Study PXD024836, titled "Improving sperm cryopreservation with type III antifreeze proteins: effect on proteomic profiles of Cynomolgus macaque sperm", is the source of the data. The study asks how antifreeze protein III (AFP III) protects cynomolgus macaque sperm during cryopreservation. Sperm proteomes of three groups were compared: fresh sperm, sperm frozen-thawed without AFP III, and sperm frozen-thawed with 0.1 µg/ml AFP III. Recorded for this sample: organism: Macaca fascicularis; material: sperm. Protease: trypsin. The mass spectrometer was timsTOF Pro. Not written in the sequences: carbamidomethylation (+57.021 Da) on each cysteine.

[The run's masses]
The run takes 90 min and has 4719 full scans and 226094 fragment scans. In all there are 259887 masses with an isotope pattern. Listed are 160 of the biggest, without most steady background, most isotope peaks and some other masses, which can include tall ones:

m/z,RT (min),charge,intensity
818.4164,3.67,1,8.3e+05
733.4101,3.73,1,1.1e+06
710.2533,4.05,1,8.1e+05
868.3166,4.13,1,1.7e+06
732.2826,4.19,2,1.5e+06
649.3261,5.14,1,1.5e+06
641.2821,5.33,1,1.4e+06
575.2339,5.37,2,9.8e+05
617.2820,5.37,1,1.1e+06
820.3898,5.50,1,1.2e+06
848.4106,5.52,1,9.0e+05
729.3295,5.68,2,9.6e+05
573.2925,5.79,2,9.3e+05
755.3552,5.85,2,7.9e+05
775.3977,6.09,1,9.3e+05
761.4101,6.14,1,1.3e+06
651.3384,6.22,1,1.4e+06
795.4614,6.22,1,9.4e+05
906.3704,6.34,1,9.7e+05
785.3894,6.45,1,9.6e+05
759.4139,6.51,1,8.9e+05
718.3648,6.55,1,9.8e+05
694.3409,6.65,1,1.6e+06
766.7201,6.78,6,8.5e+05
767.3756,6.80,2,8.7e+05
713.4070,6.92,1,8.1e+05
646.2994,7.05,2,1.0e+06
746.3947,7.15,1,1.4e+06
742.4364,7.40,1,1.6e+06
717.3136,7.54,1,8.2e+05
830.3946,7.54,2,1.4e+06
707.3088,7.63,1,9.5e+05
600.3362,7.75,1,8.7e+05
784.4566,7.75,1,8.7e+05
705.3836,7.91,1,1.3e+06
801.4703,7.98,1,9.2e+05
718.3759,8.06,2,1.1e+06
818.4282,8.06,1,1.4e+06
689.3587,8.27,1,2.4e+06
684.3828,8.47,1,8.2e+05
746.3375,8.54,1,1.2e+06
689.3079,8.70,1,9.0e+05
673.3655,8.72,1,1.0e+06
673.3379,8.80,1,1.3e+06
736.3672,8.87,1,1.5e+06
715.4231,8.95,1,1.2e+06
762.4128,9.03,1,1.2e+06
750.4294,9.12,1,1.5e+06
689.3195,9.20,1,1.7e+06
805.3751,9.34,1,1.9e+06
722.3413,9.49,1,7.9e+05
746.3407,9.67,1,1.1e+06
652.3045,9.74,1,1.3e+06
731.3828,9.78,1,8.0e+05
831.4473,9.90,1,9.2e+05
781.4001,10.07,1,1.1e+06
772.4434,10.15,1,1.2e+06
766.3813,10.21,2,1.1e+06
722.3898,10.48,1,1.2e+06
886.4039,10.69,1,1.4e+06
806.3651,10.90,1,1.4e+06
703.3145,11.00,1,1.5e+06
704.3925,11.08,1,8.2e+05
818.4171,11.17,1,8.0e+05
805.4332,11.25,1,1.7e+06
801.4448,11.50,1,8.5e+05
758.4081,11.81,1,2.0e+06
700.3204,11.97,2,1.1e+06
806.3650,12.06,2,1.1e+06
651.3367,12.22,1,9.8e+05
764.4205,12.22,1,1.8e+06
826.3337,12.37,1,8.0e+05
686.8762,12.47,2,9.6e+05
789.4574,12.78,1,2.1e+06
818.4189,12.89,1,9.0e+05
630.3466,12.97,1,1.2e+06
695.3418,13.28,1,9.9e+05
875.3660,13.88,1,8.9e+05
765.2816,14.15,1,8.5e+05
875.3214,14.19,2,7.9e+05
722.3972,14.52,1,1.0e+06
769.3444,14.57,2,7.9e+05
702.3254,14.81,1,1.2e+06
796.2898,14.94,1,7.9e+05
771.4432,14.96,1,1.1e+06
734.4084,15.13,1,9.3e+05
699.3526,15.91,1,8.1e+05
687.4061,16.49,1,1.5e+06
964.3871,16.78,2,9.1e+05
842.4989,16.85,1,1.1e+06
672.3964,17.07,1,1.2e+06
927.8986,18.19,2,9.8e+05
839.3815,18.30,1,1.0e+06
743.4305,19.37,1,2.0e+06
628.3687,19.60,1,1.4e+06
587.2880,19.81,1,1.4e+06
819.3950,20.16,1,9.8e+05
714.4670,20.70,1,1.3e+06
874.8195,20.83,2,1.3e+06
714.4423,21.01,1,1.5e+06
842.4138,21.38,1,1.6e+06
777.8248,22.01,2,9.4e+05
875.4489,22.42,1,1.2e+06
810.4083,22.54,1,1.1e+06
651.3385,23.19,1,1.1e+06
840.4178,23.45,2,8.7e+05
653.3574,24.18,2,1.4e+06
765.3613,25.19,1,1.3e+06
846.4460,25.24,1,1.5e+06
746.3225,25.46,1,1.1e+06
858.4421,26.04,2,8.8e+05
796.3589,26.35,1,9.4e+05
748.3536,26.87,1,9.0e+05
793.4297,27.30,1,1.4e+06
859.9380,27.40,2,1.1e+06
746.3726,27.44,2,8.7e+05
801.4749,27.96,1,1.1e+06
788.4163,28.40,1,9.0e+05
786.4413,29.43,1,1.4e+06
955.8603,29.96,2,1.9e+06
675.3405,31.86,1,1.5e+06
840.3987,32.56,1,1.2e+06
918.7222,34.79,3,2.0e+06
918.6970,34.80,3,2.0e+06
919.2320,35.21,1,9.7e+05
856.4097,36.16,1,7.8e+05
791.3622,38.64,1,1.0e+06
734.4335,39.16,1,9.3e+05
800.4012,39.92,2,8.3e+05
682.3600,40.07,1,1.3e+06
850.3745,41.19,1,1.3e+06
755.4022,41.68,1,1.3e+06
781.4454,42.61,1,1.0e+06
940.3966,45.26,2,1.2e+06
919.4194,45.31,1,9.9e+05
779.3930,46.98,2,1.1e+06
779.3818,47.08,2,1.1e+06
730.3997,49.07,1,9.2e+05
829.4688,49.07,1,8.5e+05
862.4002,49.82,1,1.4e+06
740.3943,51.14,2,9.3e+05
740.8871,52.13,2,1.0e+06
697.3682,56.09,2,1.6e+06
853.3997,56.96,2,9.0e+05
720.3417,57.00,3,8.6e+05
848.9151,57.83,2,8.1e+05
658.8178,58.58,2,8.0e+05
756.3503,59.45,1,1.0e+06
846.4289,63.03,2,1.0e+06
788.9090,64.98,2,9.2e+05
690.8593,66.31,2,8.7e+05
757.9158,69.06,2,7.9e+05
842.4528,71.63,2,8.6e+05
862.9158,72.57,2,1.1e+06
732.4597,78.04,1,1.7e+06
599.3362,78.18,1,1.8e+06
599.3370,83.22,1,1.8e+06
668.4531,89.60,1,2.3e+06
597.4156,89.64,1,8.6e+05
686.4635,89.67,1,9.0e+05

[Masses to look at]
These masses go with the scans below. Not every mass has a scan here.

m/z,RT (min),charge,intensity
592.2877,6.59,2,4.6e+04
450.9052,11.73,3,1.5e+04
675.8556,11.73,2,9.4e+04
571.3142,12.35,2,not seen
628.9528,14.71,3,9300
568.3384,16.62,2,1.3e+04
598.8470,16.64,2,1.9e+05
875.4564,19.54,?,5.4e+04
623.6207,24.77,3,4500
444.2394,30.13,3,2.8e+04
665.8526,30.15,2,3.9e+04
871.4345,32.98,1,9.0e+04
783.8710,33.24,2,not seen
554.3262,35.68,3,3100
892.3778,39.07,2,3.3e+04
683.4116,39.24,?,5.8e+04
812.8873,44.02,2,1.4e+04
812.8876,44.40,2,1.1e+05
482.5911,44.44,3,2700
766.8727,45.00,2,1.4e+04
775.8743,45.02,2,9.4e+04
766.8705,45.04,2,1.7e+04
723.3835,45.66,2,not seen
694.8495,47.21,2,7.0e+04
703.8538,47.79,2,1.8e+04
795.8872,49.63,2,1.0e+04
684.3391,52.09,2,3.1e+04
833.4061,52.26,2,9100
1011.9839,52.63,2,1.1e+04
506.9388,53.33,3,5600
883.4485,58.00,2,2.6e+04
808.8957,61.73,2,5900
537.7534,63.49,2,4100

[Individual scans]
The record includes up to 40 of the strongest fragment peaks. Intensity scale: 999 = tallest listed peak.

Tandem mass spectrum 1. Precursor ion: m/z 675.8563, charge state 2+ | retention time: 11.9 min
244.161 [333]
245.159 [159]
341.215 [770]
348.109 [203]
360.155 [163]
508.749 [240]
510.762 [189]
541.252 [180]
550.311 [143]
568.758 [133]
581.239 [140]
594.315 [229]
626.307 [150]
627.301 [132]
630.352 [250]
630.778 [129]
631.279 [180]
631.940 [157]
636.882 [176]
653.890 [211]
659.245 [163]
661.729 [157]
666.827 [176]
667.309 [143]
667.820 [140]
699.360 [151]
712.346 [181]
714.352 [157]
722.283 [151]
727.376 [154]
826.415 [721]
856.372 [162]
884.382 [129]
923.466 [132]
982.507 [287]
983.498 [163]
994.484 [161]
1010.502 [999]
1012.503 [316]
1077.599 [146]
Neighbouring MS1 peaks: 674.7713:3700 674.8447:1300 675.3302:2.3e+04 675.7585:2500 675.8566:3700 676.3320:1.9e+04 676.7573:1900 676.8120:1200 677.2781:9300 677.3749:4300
Ion assignments: y(2) +PK at 244.161; y(3) +P at 341.215; y(10) at 1077.599; b(7) at 826.415; b(8) +P at 923.466; b(9) +S at 1010.502; a(9) at 982.507
Shortlist:
1. LCDRPLAPSPPK	good

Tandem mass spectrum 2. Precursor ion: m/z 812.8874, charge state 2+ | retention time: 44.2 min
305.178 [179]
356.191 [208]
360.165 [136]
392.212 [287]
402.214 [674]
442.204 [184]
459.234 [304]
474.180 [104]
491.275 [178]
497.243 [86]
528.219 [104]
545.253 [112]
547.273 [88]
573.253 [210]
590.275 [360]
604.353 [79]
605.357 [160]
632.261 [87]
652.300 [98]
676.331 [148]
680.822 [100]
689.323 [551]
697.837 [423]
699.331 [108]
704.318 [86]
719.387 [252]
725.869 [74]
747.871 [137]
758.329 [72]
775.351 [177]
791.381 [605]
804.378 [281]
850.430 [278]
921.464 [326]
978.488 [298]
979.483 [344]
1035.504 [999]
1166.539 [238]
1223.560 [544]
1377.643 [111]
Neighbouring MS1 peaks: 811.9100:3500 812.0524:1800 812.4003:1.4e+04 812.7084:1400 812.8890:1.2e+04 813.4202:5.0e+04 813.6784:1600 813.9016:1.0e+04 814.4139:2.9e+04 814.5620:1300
Ion assignments: y(3) +SAK at 305.178; y(4) +S at 392.212; y(5) +V at 491.275; y(6) +L at 604.353; y(7) +D at 719.387; y(8) +M at 850.430; y(9) +A at 921.464; y(10) +G at 978.488; y(11) +G at 1035.504; y(12) +M at 1166.539; y(13) +G at 1223.560; y(14)^2+ +K at 676.331; y(15)^2+ +V at 725.869; b(3) +(carb)-MVK at 402.214; b(4) +G at 459.234; b(5) +M at 590.275; b(7) +GG at 704.318; b(8) +A at 775.351; b(4)-17 at 442.204; b(5)-17 at 573.253; b(8)-17 at 758.329; b(13)-17^2+ at 652.300; precursor-17^2+ at 804.378; y(10) isotope at 979.483
Shortlist:
1. (carb)-MVKGMGGAMDLVSSAK	tentative
2. MVK(carb)GMGGAMDLVSSAK	tentative
The doubt is over which residue is modified.

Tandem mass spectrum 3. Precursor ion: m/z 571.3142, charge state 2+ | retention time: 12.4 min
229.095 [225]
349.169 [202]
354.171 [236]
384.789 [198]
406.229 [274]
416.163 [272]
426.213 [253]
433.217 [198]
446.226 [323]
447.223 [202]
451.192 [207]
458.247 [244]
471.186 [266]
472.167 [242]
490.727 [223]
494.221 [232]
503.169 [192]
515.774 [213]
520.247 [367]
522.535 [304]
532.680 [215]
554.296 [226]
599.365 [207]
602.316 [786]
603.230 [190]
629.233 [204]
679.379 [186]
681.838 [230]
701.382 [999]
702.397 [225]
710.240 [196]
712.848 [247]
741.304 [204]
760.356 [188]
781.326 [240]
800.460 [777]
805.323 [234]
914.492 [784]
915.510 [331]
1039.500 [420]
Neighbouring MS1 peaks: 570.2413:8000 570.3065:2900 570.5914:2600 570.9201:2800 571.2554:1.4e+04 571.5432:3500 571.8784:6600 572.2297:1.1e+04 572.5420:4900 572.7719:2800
Ion assignments: y(3) +SDK at 349.169; y(4) +P at 446.226; y(5) +R at 602.316; y(6) +V at 701.382; y(7) +V at 800.460; y(8) +N at 914.492; b(6)-17 at 679.379
Shortlist:
1. LNNVVRPSDK	firm

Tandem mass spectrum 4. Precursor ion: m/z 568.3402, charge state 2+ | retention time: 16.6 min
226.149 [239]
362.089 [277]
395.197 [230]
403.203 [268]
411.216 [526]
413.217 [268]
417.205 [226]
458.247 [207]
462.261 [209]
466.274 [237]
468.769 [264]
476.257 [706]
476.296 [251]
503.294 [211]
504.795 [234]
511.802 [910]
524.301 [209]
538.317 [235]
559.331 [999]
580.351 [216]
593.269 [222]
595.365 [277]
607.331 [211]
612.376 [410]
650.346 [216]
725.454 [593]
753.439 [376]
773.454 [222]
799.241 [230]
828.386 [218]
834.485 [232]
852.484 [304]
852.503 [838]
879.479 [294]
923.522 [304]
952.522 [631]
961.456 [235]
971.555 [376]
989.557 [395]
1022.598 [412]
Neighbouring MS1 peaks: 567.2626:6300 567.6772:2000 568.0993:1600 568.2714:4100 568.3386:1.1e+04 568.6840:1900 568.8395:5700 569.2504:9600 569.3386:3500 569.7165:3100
Ion assignments: y(5) at 612.376; y(6) +L at 725.454; y(8) +T(-h2o)D at 923.522; y(8)^2+ at 462.261; y(9) +V at 1022.598; y(9)^2+ at 511.802; b(4) at 411.216; b(5) +L at 524.301; b(7) +TK at 753.439; b(8) +V at 852.503; b(9) +H at 989.557; y(9)-17^2+ at 503.294; b(6)-18 at 607.331; b(8)-18 at 834.485; b(9)-18 at 971.555; precursor-18^2+ at 559.331; internal TKVH at 466.274
Shortlist:
1. LVT(-h2o)DLTKVHK	tentative
2. LVTD(-h2o)LTKVHK	tentative
The doubt is over which residue is modified.

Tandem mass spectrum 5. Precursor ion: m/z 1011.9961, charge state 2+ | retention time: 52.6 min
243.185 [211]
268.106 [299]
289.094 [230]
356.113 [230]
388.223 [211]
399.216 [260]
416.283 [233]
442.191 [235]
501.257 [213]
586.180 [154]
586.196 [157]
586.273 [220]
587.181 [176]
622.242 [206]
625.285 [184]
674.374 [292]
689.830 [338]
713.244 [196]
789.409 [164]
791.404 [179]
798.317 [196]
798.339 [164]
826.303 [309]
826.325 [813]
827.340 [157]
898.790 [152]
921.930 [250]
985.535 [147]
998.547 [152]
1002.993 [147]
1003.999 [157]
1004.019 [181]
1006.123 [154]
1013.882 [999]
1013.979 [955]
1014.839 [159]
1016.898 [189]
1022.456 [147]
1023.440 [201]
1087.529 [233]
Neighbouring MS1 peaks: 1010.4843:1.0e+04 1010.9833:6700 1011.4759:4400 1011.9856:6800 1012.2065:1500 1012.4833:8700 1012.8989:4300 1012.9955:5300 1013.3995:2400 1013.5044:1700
Ion assignments: y(4) at 416.283; y(7) +NGS at 674.374; y(8) +D at 789.409; b(5) at 713.244; b(6) +L at 826.325; b(8) +PV at 1022.456; y(15)-17^2+ at 791.404; precursor-18^2+ at 1002.993
Shortlist:
1. (ac)-MNHCQLPVVIDNGSGVIK	good

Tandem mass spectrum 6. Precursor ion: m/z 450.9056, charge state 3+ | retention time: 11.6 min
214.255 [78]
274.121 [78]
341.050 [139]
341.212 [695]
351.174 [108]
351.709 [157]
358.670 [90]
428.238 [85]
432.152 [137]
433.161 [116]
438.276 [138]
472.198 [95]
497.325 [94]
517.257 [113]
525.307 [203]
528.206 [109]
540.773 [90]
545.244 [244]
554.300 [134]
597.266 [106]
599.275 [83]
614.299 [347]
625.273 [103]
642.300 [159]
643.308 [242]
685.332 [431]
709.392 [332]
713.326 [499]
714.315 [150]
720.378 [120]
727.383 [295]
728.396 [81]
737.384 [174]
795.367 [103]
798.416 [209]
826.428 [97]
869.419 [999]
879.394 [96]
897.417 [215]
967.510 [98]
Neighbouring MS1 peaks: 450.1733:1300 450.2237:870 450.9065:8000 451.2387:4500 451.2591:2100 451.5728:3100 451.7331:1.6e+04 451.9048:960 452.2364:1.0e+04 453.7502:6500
Ion assignments: y(3) +PPK at 341.212; y(5) +PS at 525.307; b(2) +LC at 274.121; b(4) +DR at 545.244; b(5) +P at 642.300; b(7) +LA at 826.428; b(5)-17 at 625.273; b(6)-18 at 737.384; a(4) at 517.257
Shortlist:
1. LCDRPLAPSPPK	good

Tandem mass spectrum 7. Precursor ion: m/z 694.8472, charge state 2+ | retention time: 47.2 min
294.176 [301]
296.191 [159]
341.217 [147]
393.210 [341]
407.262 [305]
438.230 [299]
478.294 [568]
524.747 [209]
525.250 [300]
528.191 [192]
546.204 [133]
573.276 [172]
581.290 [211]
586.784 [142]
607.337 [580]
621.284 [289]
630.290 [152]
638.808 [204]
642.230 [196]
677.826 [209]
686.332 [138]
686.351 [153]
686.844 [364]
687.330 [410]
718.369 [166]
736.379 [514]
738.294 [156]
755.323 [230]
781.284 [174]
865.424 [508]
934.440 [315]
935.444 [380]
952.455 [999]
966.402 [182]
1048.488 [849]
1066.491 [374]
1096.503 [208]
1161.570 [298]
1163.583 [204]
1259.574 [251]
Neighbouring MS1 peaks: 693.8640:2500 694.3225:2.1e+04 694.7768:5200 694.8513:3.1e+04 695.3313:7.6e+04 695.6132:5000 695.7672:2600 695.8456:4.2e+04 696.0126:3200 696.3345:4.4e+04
Ion assignments: y(2) +FK at 294.176; y(3) +L at 407.262; y(4) +A at 478.294; y(5) +E at 607.337; y(6) +E at 736.379; y(7) +E at 865.424; y(8) +S(-h2o) at 934.440; y(9) +N at 1048.488; y(9)^2+ at 524.747; y(10) +L at 1161.570; y(10)^2+ at 581.290; b(3) +INL at 341.217; y(6)-18 at 718.369; b(4)-17 at 438.230; precursor-17^2+ at 686.332
Shortlist:
1. INLNS(-h2o)EEEALFK	fair

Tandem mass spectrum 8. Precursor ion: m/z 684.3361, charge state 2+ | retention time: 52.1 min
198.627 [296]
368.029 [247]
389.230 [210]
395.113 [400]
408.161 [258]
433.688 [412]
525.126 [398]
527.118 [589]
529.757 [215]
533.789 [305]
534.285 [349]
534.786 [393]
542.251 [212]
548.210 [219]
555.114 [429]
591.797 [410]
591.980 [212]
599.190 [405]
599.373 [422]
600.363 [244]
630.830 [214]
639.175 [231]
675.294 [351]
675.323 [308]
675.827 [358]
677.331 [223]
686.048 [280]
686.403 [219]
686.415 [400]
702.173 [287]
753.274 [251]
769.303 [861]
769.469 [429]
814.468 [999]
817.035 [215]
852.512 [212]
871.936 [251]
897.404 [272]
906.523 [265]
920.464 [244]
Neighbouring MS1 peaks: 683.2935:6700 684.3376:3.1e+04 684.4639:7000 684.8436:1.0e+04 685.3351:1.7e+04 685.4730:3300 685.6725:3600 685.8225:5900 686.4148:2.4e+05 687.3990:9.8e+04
Ion assignments: y(3) +EIK at 389.230; y(5) +PI at 599.373; y(7) +GL at 769.469; y(8) +H at 906.523; y(9)^2+ +C at 533.789; b(4) at 599.190; b(6) +GL at 769.303; b(7)^2+ +P at 433.688; precursor-18^2+ at 675.323; precursor-17^2+ at 675.827
Shortlist:
1. WDCHGLPIEIK	firm

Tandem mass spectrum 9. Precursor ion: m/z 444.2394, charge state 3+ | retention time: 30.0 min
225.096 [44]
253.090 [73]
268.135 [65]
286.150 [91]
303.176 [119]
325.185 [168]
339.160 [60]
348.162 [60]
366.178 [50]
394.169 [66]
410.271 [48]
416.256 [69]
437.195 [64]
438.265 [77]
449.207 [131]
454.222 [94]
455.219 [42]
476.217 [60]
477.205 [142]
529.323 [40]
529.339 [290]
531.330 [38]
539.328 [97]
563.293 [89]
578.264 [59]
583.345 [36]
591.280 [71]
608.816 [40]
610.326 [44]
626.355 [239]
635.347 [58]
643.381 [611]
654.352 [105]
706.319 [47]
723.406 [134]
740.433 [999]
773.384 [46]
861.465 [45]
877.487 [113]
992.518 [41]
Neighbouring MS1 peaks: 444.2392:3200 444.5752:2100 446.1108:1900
Ion assignments: y(2) +QR at 303.176; y(3) +I at 416.256; y(4) +L at 529.339; y(5) +N at 643.381; y(6) +P at 740.433; y(7) +H at 877.487; y(8) +D at 992.518; b(4) at 454.222; b(5) +H at 591.280; y(2)-17 at 286.150; y(5)-17 at 626.355; y(6)-17 at 723.406; y(10)-17^2+ at 608.816; b(4)-17 at 437.195; internal DH-28 at 225.096; internal DH at 253.090; internal PNL at 325.185; internal PNLI at 438.265
Shortlist:
1. PQLDHPNLIQR	firm

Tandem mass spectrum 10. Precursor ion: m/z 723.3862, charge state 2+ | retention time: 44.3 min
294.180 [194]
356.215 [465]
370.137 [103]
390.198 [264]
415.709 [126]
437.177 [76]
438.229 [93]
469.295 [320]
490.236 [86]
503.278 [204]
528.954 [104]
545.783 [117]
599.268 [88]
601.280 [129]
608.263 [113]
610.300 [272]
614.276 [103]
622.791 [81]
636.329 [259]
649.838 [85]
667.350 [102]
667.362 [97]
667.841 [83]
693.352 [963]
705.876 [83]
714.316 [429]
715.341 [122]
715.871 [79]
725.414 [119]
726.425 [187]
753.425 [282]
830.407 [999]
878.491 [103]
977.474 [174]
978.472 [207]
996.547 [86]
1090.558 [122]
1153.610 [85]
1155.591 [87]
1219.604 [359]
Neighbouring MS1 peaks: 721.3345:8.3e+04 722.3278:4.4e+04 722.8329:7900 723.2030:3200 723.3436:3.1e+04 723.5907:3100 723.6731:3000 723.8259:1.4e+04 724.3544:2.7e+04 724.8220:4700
Ion assignments: y(2) +FK at 294.180; y(4) +GS at 438.229; y(6) +PT at 636.329; y(7) +G at 693.352; y(8) +H at 830.407; y(8)^2+ at 415.709; y(9) +F at 977.474; y(10) +L at 1090.558; y(10)^2+ at 545.783; y(11) +E at 1219.604; y(11)^2+ at 610.300; b(3) +ILE at 356.215; b(4) +L at 469.295; b(6) +FH at 753.425; internal ELF at 390.198; internal LELF at 503.278; y(9) isotope at 978.472
Shortlist:
1. ILELFHGPTGSFK	firm

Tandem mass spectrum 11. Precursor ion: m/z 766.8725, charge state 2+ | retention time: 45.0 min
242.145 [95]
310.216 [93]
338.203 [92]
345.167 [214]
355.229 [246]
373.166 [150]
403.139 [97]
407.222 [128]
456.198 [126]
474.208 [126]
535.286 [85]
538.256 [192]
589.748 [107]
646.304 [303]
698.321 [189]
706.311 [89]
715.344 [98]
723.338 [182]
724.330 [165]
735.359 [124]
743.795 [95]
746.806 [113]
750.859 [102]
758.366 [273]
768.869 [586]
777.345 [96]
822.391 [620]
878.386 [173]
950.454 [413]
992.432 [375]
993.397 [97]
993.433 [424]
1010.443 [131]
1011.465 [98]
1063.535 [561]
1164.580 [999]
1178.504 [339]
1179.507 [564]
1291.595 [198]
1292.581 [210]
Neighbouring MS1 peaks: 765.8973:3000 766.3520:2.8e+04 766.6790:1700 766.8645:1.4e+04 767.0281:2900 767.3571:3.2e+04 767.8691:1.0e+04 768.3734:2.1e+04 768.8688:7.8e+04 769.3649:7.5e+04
Ion assignments: y(4) at 538.256; y(6) +GQ at 723.338; y(9) +D(-h2o)TA at 992.432; y(10) +W at 1178.504; y(10)^2+ at 589.748; y(11) +I at 1291.595; y(11)^2+ at 646.304; b(2) +LQ at 242.145; b(3) +I at 355.229; y(6)-17 at 706.311; y(7)-17 at 777.345; y(8)-17 at 878.386; b(3)-17 at 338.203; precursor-17^2+ at 758.366; y(9) isotope at 993.433
Shortlist:
1. LQIWD(-h2o)TAGQESFR	speculative
2. LQIWDT(-h2o)AGQESFR	speculative
The doubt is over which residue is modified.

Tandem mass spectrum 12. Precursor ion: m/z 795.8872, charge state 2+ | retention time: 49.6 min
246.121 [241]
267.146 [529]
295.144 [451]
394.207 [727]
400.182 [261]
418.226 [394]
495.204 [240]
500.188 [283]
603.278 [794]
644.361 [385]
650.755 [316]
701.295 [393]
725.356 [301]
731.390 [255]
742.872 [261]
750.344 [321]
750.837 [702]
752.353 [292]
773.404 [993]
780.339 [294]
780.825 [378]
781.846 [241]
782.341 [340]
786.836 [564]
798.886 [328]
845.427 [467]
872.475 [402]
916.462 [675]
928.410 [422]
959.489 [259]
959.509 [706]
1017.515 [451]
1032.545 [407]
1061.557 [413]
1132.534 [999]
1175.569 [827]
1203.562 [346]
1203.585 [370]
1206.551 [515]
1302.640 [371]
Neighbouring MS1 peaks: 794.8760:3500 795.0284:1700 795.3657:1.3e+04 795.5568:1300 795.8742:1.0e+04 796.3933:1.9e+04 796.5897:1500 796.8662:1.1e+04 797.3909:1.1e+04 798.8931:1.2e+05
Ion assignments: y(5) at 644.361; y(6) +E at 773.404; y(7) +V at 872.475; y(8) +S at 959.509; y(10) +DT at 1175.569; b(3)-18 at 267.146; b(7)-18 at 701.295
Shortlist:
1. GNLMDTSVEQDLIR	good

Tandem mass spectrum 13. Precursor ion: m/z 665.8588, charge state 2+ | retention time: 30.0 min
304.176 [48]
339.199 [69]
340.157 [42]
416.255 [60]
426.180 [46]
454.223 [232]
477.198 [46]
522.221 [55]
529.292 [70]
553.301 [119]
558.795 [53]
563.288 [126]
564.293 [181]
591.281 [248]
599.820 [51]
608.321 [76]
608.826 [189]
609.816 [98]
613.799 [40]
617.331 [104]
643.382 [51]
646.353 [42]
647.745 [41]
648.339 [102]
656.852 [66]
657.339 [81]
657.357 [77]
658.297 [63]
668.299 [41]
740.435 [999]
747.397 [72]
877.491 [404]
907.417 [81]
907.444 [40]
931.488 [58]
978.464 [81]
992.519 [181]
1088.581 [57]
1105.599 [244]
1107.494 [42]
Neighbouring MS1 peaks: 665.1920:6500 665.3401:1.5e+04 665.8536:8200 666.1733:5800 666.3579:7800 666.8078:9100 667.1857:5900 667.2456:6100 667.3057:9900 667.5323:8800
Same neutral mass as scan 9, at another charge and at about the same time. Shared peaks include scan 9's b(4), b(5), y(3), y(5), y(6), y(7) and y(8).
Ion assignments: y(3) +IQR at 416.255; y(5) +NL at 643.382; y(6) +P at 740.435; y(7) +H at 877.491; y(8) +D at 992.519; y(9) +L at 1105.599; y(9)^2+ at 553.301; y(10)^2+ +Q at 617.331; b(3) +PQL at 339.199; b(4) +D at 454.223; b(5) +H at 591.281; y(9)-17 at 1088.581; y(10)-18^2+ at 608.321; a(5) at 563.288; precursor-18^2+ at 656.852; precursor-17^2+ at 657.339; precursor-18^2+ isotope at 657.357
Shortlist:
1. PQLDHPNLIQR	firm

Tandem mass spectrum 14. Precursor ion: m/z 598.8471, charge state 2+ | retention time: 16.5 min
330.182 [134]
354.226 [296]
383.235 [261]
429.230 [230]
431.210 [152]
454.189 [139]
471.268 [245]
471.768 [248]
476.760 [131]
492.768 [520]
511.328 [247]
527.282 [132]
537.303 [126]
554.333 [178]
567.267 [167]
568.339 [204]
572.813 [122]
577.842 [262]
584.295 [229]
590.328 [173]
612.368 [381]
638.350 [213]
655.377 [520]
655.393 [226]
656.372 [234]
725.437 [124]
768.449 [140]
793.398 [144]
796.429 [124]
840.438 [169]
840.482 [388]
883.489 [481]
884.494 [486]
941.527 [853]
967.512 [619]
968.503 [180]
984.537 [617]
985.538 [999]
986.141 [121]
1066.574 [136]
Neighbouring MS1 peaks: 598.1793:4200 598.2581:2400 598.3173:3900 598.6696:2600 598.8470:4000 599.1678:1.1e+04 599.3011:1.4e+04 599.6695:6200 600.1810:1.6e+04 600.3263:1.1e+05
Ion assignments: y(3) +VHK at 383.235; y(4) +K(carb) at 554.333; y(5) +T at 655.377; y(7) +DL at 883.489; y(8) +T at 984.537; y(8)^2+ at 492.768; b(4) at 429.230; y(4)-17 at 537.303; y(5)-17 at 638.350; y(8)-17 at 967.512; y(9)-17 at 1066.574; precursor-17^2+ at 590.328; internal TDLT at 431.210; y(7) isotope at 884.494
Shortlist:
1. LVTDLTK(carb)VHK	good

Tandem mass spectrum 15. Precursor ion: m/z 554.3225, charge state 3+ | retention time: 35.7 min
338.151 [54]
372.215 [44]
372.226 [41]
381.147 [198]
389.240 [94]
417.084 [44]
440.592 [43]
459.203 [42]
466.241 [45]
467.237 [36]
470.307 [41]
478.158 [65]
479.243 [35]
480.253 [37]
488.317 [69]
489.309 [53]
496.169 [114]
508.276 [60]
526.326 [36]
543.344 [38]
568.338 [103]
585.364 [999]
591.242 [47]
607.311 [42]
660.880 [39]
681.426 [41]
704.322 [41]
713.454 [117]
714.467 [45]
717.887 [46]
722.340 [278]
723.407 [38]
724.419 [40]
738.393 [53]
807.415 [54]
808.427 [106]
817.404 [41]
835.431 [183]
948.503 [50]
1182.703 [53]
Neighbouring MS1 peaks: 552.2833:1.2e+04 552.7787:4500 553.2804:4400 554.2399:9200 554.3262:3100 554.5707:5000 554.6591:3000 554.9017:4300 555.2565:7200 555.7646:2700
Ion assignments: y(3) +TLR at 389.240; y(4) +V at 488.317; y(5) +P at 585.364; y(6) +K at 713.454; y(11) at 1182.703; y(12)^3+ +H at 440.592; y(13)^2+ +D at 717.887; b(6) at 607.311; b(7) +D at 722.340; b(8) +I at 835.431; b(9) +L at 948.503; y(3)-17 at 372.226; y(4)-18 at 470.307; y(5)-17 at 568.338; b(7)-18 at 704.322; b(8)-18 at 817.404; internal DHGA at 381.147
Shortlist:
1. LIDHGADILKPVTLR	firm

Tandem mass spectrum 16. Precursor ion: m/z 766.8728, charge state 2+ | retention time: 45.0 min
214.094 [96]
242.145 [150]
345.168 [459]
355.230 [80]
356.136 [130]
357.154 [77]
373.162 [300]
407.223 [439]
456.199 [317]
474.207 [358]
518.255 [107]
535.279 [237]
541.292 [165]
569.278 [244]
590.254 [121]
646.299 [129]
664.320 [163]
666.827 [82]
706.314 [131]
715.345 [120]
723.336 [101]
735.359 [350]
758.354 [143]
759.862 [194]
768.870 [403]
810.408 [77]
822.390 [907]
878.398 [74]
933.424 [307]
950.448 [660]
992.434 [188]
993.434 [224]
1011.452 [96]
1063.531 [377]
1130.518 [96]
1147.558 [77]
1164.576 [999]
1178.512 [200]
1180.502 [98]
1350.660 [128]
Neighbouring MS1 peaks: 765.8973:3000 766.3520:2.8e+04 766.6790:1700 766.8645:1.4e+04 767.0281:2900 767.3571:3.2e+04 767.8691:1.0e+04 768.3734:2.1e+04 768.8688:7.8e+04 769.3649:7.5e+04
Ion assignments: y(6) at 723.336; y(9) +D(-h2o)TA at 992.434; y(10) +W at 1178.512; y(11)^2+ +I at 646.299; b(2) +LQ at 242.145; b(3) +I at 355.230; b(7) at 810.408; y(6)-17 at 706.314; y(8)-17 at 878.398; precursor-17^2+ at 758.354; y(9) isotope at 993.434
Shortlist:
1. LQIWD(-h2o)TAGQESFR	speculative
2. LQIWDT(-h2o)AGQESFR	speculative
The doubt is over which residue is modified.

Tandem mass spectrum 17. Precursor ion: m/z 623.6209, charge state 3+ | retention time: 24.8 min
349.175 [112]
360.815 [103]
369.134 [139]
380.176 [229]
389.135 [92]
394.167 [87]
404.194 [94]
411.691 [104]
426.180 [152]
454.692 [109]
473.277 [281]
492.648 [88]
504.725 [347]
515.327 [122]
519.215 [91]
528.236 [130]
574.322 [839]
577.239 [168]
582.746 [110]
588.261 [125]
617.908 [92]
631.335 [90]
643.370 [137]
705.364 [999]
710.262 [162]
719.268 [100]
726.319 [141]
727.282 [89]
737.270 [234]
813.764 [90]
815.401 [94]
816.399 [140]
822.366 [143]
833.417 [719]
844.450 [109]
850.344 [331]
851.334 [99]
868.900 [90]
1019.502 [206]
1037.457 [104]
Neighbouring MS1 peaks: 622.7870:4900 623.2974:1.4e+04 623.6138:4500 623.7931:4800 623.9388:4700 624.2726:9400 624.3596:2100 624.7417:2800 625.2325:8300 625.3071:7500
Ion assignments: y(4) at 473.277; y(5) +T at 574.322; y(6) +M at 705.364; y(7) +Q at 833.417; y(8) +W at 1019.502; b(5) at 577.239; b(6) +C at 737.270; b(6)^2+ at 369.134; b(7) +L at 850.344; b(9)^2+ +WQ at 582.746; y(7)-18 at 815.401; y(7)-17 at 816.399; y(14)-18^2+ at 868.900
Shortlist:
1. NSHTHCLWQMTLGQR	firm

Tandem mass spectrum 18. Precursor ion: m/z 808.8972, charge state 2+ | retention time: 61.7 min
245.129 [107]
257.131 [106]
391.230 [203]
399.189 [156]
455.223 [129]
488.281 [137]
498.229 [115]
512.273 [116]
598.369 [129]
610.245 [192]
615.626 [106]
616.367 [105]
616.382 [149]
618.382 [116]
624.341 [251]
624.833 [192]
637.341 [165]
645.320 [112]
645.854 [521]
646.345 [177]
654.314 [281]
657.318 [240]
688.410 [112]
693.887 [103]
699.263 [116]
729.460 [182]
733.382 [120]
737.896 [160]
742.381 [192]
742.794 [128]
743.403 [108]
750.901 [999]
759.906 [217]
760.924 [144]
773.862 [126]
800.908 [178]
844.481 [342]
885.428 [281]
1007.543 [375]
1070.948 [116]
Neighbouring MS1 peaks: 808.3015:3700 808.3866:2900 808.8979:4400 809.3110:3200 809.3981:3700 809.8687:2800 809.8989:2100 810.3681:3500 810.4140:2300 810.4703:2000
Ion assignments: y(3) +FPK at 391.230; y(4) +P at 488.281; y(5) +K at 616.382; y(6) +I at 729.460; y(7) +D at 844.481; y(8) +Y at 1007.543; b(5) at 610.245; y(11)-98^2+ at 645.854; y(12)-18^2+ at 742.381; b(4)-98 at 399.189; b(5)-98 at 512.273; precursor-98^2+ at 759.906
Shortlist:
1. DLTS(ph)IYDIKPFPK	fair
2. DLT(ph)SIYDIKPFPK	speculative
The doubt is over which residue is modified.

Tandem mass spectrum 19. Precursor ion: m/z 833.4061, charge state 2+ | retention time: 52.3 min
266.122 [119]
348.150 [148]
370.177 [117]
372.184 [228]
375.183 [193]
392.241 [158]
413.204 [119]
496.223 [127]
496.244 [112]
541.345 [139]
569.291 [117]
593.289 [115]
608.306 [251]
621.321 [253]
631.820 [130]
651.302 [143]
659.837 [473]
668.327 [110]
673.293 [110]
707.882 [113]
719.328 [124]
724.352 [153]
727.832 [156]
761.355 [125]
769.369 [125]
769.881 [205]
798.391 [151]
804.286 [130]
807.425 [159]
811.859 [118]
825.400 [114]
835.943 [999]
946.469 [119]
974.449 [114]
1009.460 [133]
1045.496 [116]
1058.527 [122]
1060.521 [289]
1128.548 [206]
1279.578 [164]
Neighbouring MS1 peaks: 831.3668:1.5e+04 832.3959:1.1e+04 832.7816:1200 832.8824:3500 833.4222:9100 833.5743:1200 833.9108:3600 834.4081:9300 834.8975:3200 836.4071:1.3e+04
Ion assignments: y(5) at 621.321; y(7) +SV at 807.425; y(9) +NH at 1058.527; y(11)^2+ +FL at 659.837; y(12)^2+ +E at 724.352; b(3) +AFE at 348.150; b(5) +FL at 608.306; b(9) at 1045.496; b(10)-18 at 1128.548
Shortlist:
1. AFEFLNHSVTMLEK	good

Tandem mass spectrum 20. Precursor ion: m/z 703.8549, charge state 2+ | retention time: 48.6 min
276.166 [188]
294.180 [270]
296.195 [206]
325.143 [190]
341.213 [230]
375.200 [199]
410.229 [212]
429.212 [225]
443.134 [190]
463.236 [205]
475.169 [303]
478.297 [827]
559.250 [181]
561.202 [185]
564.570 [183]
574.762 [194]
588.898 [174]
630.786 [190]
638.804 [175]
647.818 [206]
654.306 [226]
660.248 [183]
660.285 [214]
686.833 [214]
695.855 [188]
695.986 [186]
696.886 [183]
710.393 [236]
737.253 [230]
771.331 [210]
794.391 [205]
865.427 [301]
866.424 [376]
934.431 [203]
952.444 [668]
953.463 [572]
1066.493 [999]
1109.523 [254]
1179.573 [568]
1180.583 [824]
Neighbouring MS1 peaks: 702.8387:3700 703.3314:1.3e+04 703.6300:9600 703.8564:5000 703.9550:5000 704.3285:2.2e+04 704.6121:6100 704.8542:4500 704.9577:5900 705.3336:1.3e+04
Ion assignments: y(2) +FK at 294.180; y(4) +AL at 478.297; y(7) +EEE at 865.427; y(8) +S at 952.444; y(9) +N at 1066.493; y(10) +L at 1179.573; b(3) +INL at 341.213; y(2)-18 at 276.166; y(8)-18 at 934.431; y(11)-17^2+ at 638.804; b(6)-17 at 654.306; y(10) isotope at 1180.583
Shortlist:
1. INLNSEEEALFK	firm

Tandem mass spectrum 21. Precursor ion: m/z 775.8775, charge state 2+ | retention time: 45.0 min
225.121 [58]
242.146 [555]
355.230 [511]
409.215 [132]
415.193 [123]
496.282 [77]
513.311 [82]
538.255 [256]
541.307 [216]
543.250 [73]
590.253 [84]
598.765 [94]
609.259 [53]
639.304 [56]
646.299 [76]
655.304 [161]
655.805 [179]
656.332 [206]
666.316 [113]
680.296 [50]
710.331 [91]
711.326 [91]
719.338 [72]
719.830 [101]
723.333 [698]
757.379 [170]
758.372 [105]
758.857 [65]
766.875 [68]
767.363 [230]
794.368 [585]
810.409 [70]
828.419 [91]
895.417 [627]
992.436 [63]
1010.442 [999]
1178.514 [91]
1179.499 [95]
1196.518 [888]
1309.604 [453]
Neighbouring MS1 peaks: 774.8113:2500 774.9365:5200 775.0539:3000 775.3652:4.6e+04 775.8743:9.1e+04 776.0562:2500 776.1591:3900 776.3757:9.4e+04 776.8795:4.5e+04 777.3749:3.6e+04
Ion assignments: y(3) +SFR at 409.215; y(4) +E at 538.255; y(5) +Q at 666.316; y(6) +G at 723.333; y(7) +A at 794.368; y(8) +T at 895.417; y(9) +D at 1010.442; y(10) +W at 1196.518; y(10)^2+ at 598.765; y(11) +I at 1309.604; y(11)^2+ at 655.304; y(12)^2+ +Q at 719.338; b(2) +LQ at 242.146; b(3) +I at 355.230; b(4) +W at 541.307; b(5) +D at 656.332; b(6) +T at 757.379; b(7) +A at 828.419; y(9)-18 at 992.436; y(10)-18 at 1178.514; y(10)-17 at 1179.499; y(10)-17^2+ at 590.253; y(11)-18^2+ at 646.299; y(12)-18^2+ at 710.331; b(2)-17 at 225.121; b(5)-17 at 639.304; b(7)-18 at 810.409; a(4) at 513.311; precursor-18^2+ at 766.875; precursor-17^2+ at 767.363; internal IWD at 415.193; internal QIWD at 543.250; y(11)^2+ isotope at 655.805
Shortlist:
1. LQIWDTAGQESFR	firm

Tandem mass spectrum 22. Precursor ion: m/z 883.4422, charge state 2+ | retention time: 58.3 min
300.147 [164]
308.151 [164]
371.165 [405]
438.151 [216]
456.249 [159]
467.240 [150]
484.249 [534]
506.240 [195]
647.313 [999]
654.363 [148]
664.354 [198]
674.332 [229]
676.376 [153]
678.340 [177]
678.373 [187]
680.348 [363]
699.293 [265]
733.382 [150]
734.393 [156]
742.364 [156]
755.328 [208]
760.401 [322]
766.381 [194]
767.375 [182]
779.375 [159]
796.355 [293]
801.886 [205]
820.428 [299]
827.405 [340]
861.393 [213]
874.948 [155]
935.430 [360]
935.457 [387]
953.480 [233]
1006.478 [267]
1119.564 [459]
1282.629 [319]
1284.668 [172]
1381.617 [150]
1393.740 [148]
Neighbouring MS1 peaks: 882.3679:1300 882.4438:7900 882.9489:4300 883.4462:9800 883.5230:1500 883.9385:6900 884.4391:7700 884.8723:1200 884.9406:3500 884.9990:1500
Ion assignments: y(6) at 676.376; y(7) +G at 733.382; y(8) +S at 820.428; y(9) +D at 935.457; y(10) +A at 1006.478; y(11) +L at 1119.564; y(12) +Y at 1282.629; b(3) +LPC at 371.165; b(4) +I at 484.249; b(5) +Y at 647.313; b(6) +L at 760.401; b(13) at 1381.617; precursor-17^2+ at 874.948
Shortlist:
1. LPCIYLADSGGAYLPR	good

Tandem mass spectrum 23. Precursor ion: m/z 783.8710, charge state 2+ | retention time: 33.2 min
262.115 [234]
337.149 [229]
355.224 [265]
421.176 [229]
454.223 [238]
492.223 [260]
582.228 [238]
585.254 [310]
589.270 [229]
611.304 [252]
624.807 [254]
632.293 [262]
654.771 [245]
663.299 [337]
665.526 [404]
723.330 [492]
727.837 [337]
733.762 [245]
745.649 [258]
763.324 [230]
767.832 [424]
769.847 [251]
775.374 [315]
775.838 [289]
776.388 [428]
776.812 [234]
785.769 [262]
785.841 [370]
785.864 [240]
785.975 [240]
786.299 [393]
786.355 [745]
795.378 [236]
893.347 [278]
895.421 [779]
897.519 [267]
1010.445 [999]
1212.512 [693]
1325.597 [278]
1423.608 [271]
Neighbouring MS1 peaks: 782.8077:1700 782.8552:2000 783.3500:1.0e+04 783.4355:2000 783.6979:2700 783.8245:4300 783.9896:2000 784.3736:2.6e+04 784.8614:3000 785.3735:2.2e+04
Ion assignments: y(6) at 723.330; y(8) +TA at 895.421; y(9) +D at 1010.445; y(10) +W(ox) at 1212.512; y(11) +I at 1325.597; y(11)^2+ at 663.299; b(3) +LQI at 355.224; precursor-17^2+ at 775.374
Shortlist:
1. LQIW(ox)DTAGQESFR	tentative

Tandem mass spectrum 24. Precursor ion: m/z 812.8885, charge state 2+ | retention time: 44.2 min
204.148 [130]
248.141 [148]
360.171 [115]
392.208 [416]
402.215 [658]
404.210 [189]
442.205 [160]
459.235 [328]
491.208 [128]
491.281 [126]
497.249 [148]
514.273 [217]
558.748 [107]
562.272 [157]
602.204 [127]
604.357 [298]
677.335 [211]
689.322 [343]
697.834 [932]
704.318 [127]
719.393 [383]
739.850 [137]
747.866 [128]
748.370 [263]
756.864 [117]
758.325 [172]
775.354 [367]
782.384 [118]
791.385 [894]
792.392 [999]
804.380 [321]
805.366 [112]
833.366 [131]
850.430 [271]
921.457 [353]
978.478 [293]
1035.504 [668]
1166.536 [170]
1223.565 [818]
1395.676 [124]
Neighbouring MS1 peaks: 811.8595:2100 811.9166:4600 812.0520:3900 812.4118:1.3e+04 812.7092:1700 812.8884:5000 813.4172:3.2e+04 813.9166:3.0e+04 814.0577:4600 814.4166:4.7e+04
Ion assignments: y(4) at 392.208; y(5) +V at 491.281; y(6) +L at 604.357; y(7) +D at 719.393; y(8) +M at 850.430; y(9) +A at 921.457; y(10) +G at 978.478; y(11) +G at 1035.504; y(12) +M at 1166.536; y(13) +G at 1223.565; y(14)^2+ +K(carb) at 697.834; b(3) +MVK(carb) at 402.215; b(4) +G at 459.235; b(7) +MGG at 704.318; b(8) +A at 775.354; b(15)^2+ at 739.850; y(14)-17^2+ at 689.322; b(4)-17 at 442.205; b(8)-17 at 758.325; b(11)-18^2+ at 558.748; precursor-17^2+ at 804.380
Shortlist:
1. MVK(carb)GMGGAMDLVSSAK	good

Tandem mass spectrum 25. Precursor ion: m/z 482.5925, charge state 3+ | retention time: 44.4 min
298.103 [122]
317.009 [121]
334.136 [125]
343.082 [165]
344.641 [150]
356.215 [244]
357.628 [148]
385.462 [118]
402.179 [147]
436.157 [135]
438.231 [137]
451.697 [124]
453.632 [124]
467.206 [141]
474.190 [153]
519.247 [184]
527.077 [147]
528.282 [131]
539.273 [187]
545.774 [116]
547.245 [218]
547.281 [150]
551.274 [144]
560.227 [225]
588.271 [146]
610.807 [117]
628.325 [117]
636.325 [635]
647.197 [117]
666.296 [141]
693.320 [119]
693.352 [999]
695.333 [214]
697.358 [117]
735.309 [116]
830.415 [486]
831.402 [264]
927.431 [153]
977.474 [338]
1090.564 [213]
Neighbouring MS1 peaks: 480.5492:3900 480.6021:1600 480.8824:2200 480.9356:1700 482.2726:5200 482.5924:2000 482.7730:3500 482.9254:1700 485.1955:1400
Same neutral mass as scan 10, in a different charge state and at about the same time. Shared peaks include scan 10's b(3), y(4), y(6), y(7), y(8), y(9), y(10) and y(10)^2+.
Ion assignments: y(4) at 438.231; y(5) +T at 539.273; y(6) +P at 636.325; y(7) +G at 693.352; y(8) +H at 830.415; y(9) +F at 977.474; y(10) +L at 1090.564; y(10)^2+ at 545.774; b(3) +ILE at 356.215
Shortlist:
1. ILELFHGPTGSFK	firm

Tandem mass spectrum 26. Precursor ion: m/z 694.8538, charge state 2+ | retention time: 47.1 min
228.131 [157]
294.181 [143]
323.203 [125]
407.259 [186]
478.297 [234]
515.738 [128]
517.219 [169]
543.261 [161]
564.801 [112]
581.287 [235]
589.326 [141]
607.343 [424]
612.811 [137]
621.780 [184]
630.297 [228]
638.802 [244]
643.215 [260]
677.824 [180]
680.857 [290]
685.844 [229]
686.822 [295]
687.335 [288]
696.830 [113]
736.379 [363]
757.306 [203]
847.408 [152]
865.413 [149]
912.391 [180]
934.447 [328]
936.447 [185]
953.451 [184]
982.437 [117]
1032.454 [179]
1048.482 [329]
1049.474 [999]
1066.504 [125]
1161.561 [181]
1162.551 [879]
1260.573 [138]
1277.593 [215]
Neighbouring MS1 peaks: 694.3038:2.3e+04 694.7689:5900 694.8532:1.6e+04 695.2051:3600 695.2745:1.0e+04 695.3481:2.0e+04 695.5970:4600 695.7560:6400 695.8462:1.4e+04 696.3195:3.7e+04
Ion assignments: none
Shortlist: no peptide assigned

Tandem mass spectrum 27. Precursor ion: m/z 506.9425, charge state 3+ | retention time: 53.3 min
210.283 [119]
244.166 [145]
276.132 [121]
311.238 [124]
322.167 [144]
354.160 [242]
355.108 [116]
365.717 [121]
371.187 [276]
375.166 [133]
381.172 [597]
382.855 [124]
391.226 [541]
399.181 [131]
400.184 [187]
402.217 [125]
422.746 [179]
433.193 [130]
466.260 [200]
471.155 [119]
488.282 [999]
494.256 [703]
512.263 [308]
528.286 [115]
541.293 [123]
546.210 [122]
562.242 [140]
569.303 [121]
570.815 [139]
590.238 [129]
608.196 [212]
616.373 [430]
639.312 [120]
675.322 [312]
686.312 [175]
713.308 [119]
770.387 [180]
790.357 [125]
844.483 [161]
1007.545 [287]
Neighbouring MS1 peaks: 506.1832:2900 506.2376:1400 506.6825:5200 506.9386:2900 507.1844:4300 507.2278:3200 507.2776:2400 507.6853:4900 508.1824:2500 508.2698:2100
Ion assignments: y(2) +PK at 244.166; y(3) +F at 391.226; y(4) +P at 488.282; y(5) +K at 616.373; y(7) +DI at 844.483; y(7)^2+ at 422.746; y(8) +Y at 1007.545; b(4) at 399.181; b(5) +I at 512.263; b(6) +Y at 675.322; b(7) +D at 790.357; b(4)-18 at 381.172; b(5)-18 at 494.256; a(4) at 371.187
Shortlist:
1. DLT(-h2o)SIYDIKPFPK	tentative
2. DLTS(-h2o)IYDIKPFPK	speculative
3. D(-h2o)LTSIYDIKPFPK	speculative
The doubt is over which residue is modified.

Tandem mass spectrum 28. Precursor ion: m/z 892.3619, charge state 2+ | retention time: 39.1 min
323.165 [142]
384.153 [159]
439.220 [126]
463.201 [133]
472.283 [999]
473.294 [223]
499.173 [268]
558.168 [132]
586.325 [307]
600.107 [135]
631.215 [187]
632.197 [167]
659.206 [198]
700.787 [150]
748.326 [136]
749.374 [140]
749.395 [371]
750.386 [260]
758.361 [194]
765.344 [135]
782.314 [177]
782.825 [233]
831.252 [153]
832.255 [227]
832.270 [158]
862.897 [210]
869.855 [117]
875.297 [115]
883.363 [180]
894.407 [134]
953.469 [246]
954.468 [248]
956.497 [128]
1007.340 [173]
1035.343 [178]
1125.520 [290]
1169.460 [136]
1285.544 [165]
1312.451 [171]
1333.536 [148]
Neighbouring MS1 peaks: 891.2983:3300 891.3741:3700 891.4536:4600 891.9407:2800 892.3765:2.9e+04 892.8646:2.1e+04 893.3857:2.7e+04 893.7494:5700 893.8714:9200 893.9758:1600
Ion assignments: y(4) at 472.283; y(5) +N at 586.325; y(6) +Y at 749.395; y(8) +GF at 953.469; y(10) +GD at 1125.520; y(11) +C at 1285.544; y(12)^2+ +D at 700.787; y(13)^2+ +Y at 782.314; b(3) +GYY at 384.153; b(4) +D at 499.173; b(5) +C at 659.206; b(7) +GD at 831.252; b(9) +GF at 1035.343; b(11) +YN at 1312.451; a(5) at 631.215; a(9) at 1007.340; precursor-18^2+ at 883.363; y(8) isotope at 954.468
Shortlist:
1. GYYDCGDGFYNPVTR	firm

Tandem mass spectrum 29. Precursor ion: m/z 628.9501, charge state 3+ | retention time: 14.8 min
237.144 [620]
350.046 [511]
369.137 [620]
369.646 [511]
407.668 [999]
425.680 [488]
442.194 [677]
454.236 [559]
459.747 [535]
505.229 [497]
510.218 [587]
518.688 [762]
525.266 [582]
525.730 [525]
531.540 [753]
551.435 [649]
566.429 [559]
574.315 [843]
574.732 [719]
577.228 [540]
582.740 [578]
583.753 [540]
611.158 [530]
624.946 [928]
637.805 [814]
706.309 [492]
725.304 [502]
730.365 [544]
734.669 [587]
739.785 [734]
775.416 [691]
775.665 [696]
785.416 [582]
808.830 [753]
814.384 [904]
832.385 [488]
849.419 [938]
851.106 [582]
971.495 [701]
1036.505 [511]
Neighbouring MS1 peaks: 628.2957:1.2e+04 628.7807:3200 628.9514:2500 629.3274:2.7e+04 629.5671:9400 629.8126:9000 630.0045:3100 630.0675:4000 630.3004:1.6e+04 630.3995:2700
Ion assignments: y(4)^2+ at 237.144; y(7) +QM(ox)T at 849.419; b(6)^2+ at 369.137; b(7)^2+ +L at 425.680; y(7)-17 at 832.385; b(8)-17^2+ at 510.218
Shortlist:
1. NSHTHCLWQM(ox)TLGQR	good

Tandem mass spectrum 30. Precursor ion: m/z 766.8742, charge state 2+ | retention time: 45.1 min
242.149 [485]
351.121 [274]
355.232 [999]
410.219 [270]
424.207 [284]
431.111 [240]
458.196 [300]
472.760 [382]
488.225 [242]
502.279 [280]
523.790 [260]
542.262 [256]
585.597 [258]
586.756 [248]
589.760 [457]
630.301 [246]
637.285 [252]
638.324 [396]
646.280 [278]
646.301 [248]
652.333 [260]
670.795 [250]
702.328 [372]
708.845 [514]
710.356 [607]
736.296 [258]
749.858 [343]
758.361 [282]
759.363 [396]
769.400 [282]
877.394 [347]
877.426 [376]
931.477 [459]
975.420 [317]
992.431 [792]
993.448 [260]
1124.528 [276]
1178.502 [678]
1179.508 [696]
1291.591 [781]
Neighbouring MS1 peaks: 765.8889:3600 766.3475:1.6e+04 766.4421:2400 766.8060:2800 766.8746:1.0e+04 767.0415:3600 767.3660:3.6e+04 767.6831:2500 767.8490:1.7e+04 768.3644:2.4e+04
Ion assignments: y(8) at 877.426; y(9) +D at 992.431; y(10) +W at 1178.502; y(10)^2+ at 589.760; y(11) +I at 1291.591; y(11)^2+ at 646.301; b(2) +LQ at 242.149; b(3) +I at 355.232; b(10) at 1124.528; y(9)-17 at 975.420; y(11)-18^2+ at 637.285; b(5)-18 at 638.324; precursor-17^2+ at 758.361; y(10) isotope at 1179.508
Shortlist:
1. LQIWDT(-h2o)AGQESFR	speculative
2. LQIWDTAGQE(-h2o)SFR	speculative
3. LQIWD(-h2o)TAGQESFR	speculative
4. LQIWDTAGQES(-h2o)FR	speculative
The doubt is over which residue is modified.

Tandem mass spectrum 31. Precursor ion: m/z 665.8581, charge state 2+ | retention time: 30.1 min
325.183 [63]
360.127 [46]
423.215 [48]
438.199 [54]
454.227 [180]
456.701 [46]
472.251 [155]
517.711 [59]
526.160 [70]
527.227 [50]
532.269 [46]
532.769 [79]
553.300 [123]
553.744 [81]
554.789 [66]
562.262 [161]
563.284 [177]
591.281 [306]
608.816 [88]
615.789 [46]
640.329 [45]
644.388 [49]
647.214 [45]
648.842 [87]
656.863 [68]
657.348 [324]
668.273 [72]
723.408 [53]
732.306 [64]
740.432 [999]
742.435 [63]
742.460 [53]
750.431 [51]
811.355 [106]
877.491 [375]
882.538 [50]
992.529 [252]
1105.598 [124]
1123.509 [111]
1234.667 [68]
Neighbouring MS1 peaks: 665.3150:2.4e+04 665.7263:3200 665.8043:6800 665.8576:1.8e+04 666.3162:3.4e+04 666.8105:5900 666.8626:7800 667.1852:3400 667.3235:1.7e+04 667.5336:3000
Same precursor as scan 13 and at about the same time. Recurring here: that scan's b(4), b(5), y(6), y(7), y(9) and y(9)^2+.
Ion assignments: y(6) at 740.432; y(7) +H at 877.491; y(9) +LD at 1105.598; y(9)^2+ at 553.300; b(4) at 454.227; b(5) +H at 591.281; y(6)-17 at 723.408; y(10)-17^2+ at 608.816; a(5) at 563.284; precursor-17^2+ at 657.348; internal PNL at 325.183
Shortlist:
1. PQLDHPNLIQR	good

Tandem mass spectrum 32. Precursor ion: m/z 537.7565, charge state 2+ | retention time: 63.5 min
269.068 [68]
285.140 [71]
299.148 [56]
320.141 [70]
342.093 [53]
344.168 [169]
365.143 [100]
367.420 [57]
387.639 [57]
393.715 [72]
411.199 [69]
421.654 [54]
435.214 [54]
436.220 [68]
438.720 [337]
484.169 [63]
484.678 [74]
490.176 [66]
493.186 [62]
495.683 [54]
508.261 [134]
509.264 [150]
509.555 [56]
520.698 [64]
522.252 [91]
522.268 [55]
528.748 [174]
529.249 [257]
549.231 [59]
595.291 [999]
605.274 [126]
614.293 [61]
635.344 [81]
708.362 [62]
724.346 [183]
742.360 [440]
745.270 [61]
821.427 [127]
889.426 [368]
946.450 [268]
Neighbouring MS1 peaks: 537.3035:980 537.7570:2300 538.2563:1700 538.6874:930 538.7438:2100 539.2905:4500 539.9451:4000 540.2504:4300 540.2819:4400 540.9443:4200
Ion assignments: y(3) +FWR at 508.261; y(4) +S at 595.291; y(5) +F at 742.360; y(6) +F at 889.426; y(7) +G at 946.450; y(2)-17 at 344.168; y(5)-18 at 724.346; precursor-18^2+ at 528.748
Shortlist:
1. QGFFSFWR	firm

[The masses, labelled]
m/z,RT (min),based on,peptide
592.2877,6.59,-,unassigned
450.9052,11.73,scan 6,LCDRPLAPSPPK
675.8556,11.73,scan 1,LCDRPLAPSPPK
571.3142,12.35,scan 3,LNNVVRPSDK
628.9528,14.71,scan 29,NSHTHCLWQM(ox)TLGQR
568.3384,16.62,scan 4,LVT(-h2o)DLTKVHK (site uncertain)
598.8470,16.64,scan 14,LVTDLTK(carb)VHK
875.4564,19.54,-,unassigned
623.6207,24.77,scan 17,NSHTHCLWQMTLGQR
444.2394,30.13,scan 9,PQLDHPNLIQR
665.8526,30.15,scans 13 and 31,PQLDHPNLIQR
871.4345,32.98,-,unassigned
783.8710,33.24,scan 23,LQIW(ox)DTAGQESFR (only a guess)
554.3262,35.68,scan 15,LIDHGADILKPVTLR
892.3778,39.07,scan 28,GYYDCGDGFYNPVTR
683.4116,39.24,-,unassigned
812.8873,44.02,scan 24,MVK(carb)GMGGAMDLVSSAK
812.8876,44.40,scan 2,(carb)-MVKGMGGAMDLVSSAK (site uncertain)
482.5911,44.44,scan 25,ILELFHGPTGSFK
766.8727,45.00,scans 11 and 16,LQIWD(-h2o)TAGQESFR (only a guess)
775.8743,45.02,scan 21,LQIWDTAGQESFR
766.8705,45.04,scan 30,LQIWDT(-h2o)AGQESFR (only a guess)
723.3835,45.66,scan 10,ILELFHGPTGSFK
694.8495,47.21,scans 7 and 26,INLNS(-h2o)EEEALFK (uncertain)
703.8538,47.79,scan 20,INLNSEEEALFK
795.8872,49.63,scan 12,GNLMDTSVEQDLIR
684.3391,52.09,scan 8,WDCHGLPIEIK
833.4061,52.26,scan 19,AFEFLNHSVTMLEK
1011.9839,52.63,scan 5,(ac)-MNHCQLPVVIDNGSGVIK
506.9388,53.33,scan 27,DLT(-h2o)SIYDIKPFPK (site uncertain)
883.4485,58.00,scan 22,LPCIYLADSGGAYLPR
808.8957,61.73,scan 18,DLTS(ph)IYDIKPFPK (site uncertain)
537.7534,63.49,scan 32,QGFFSFWR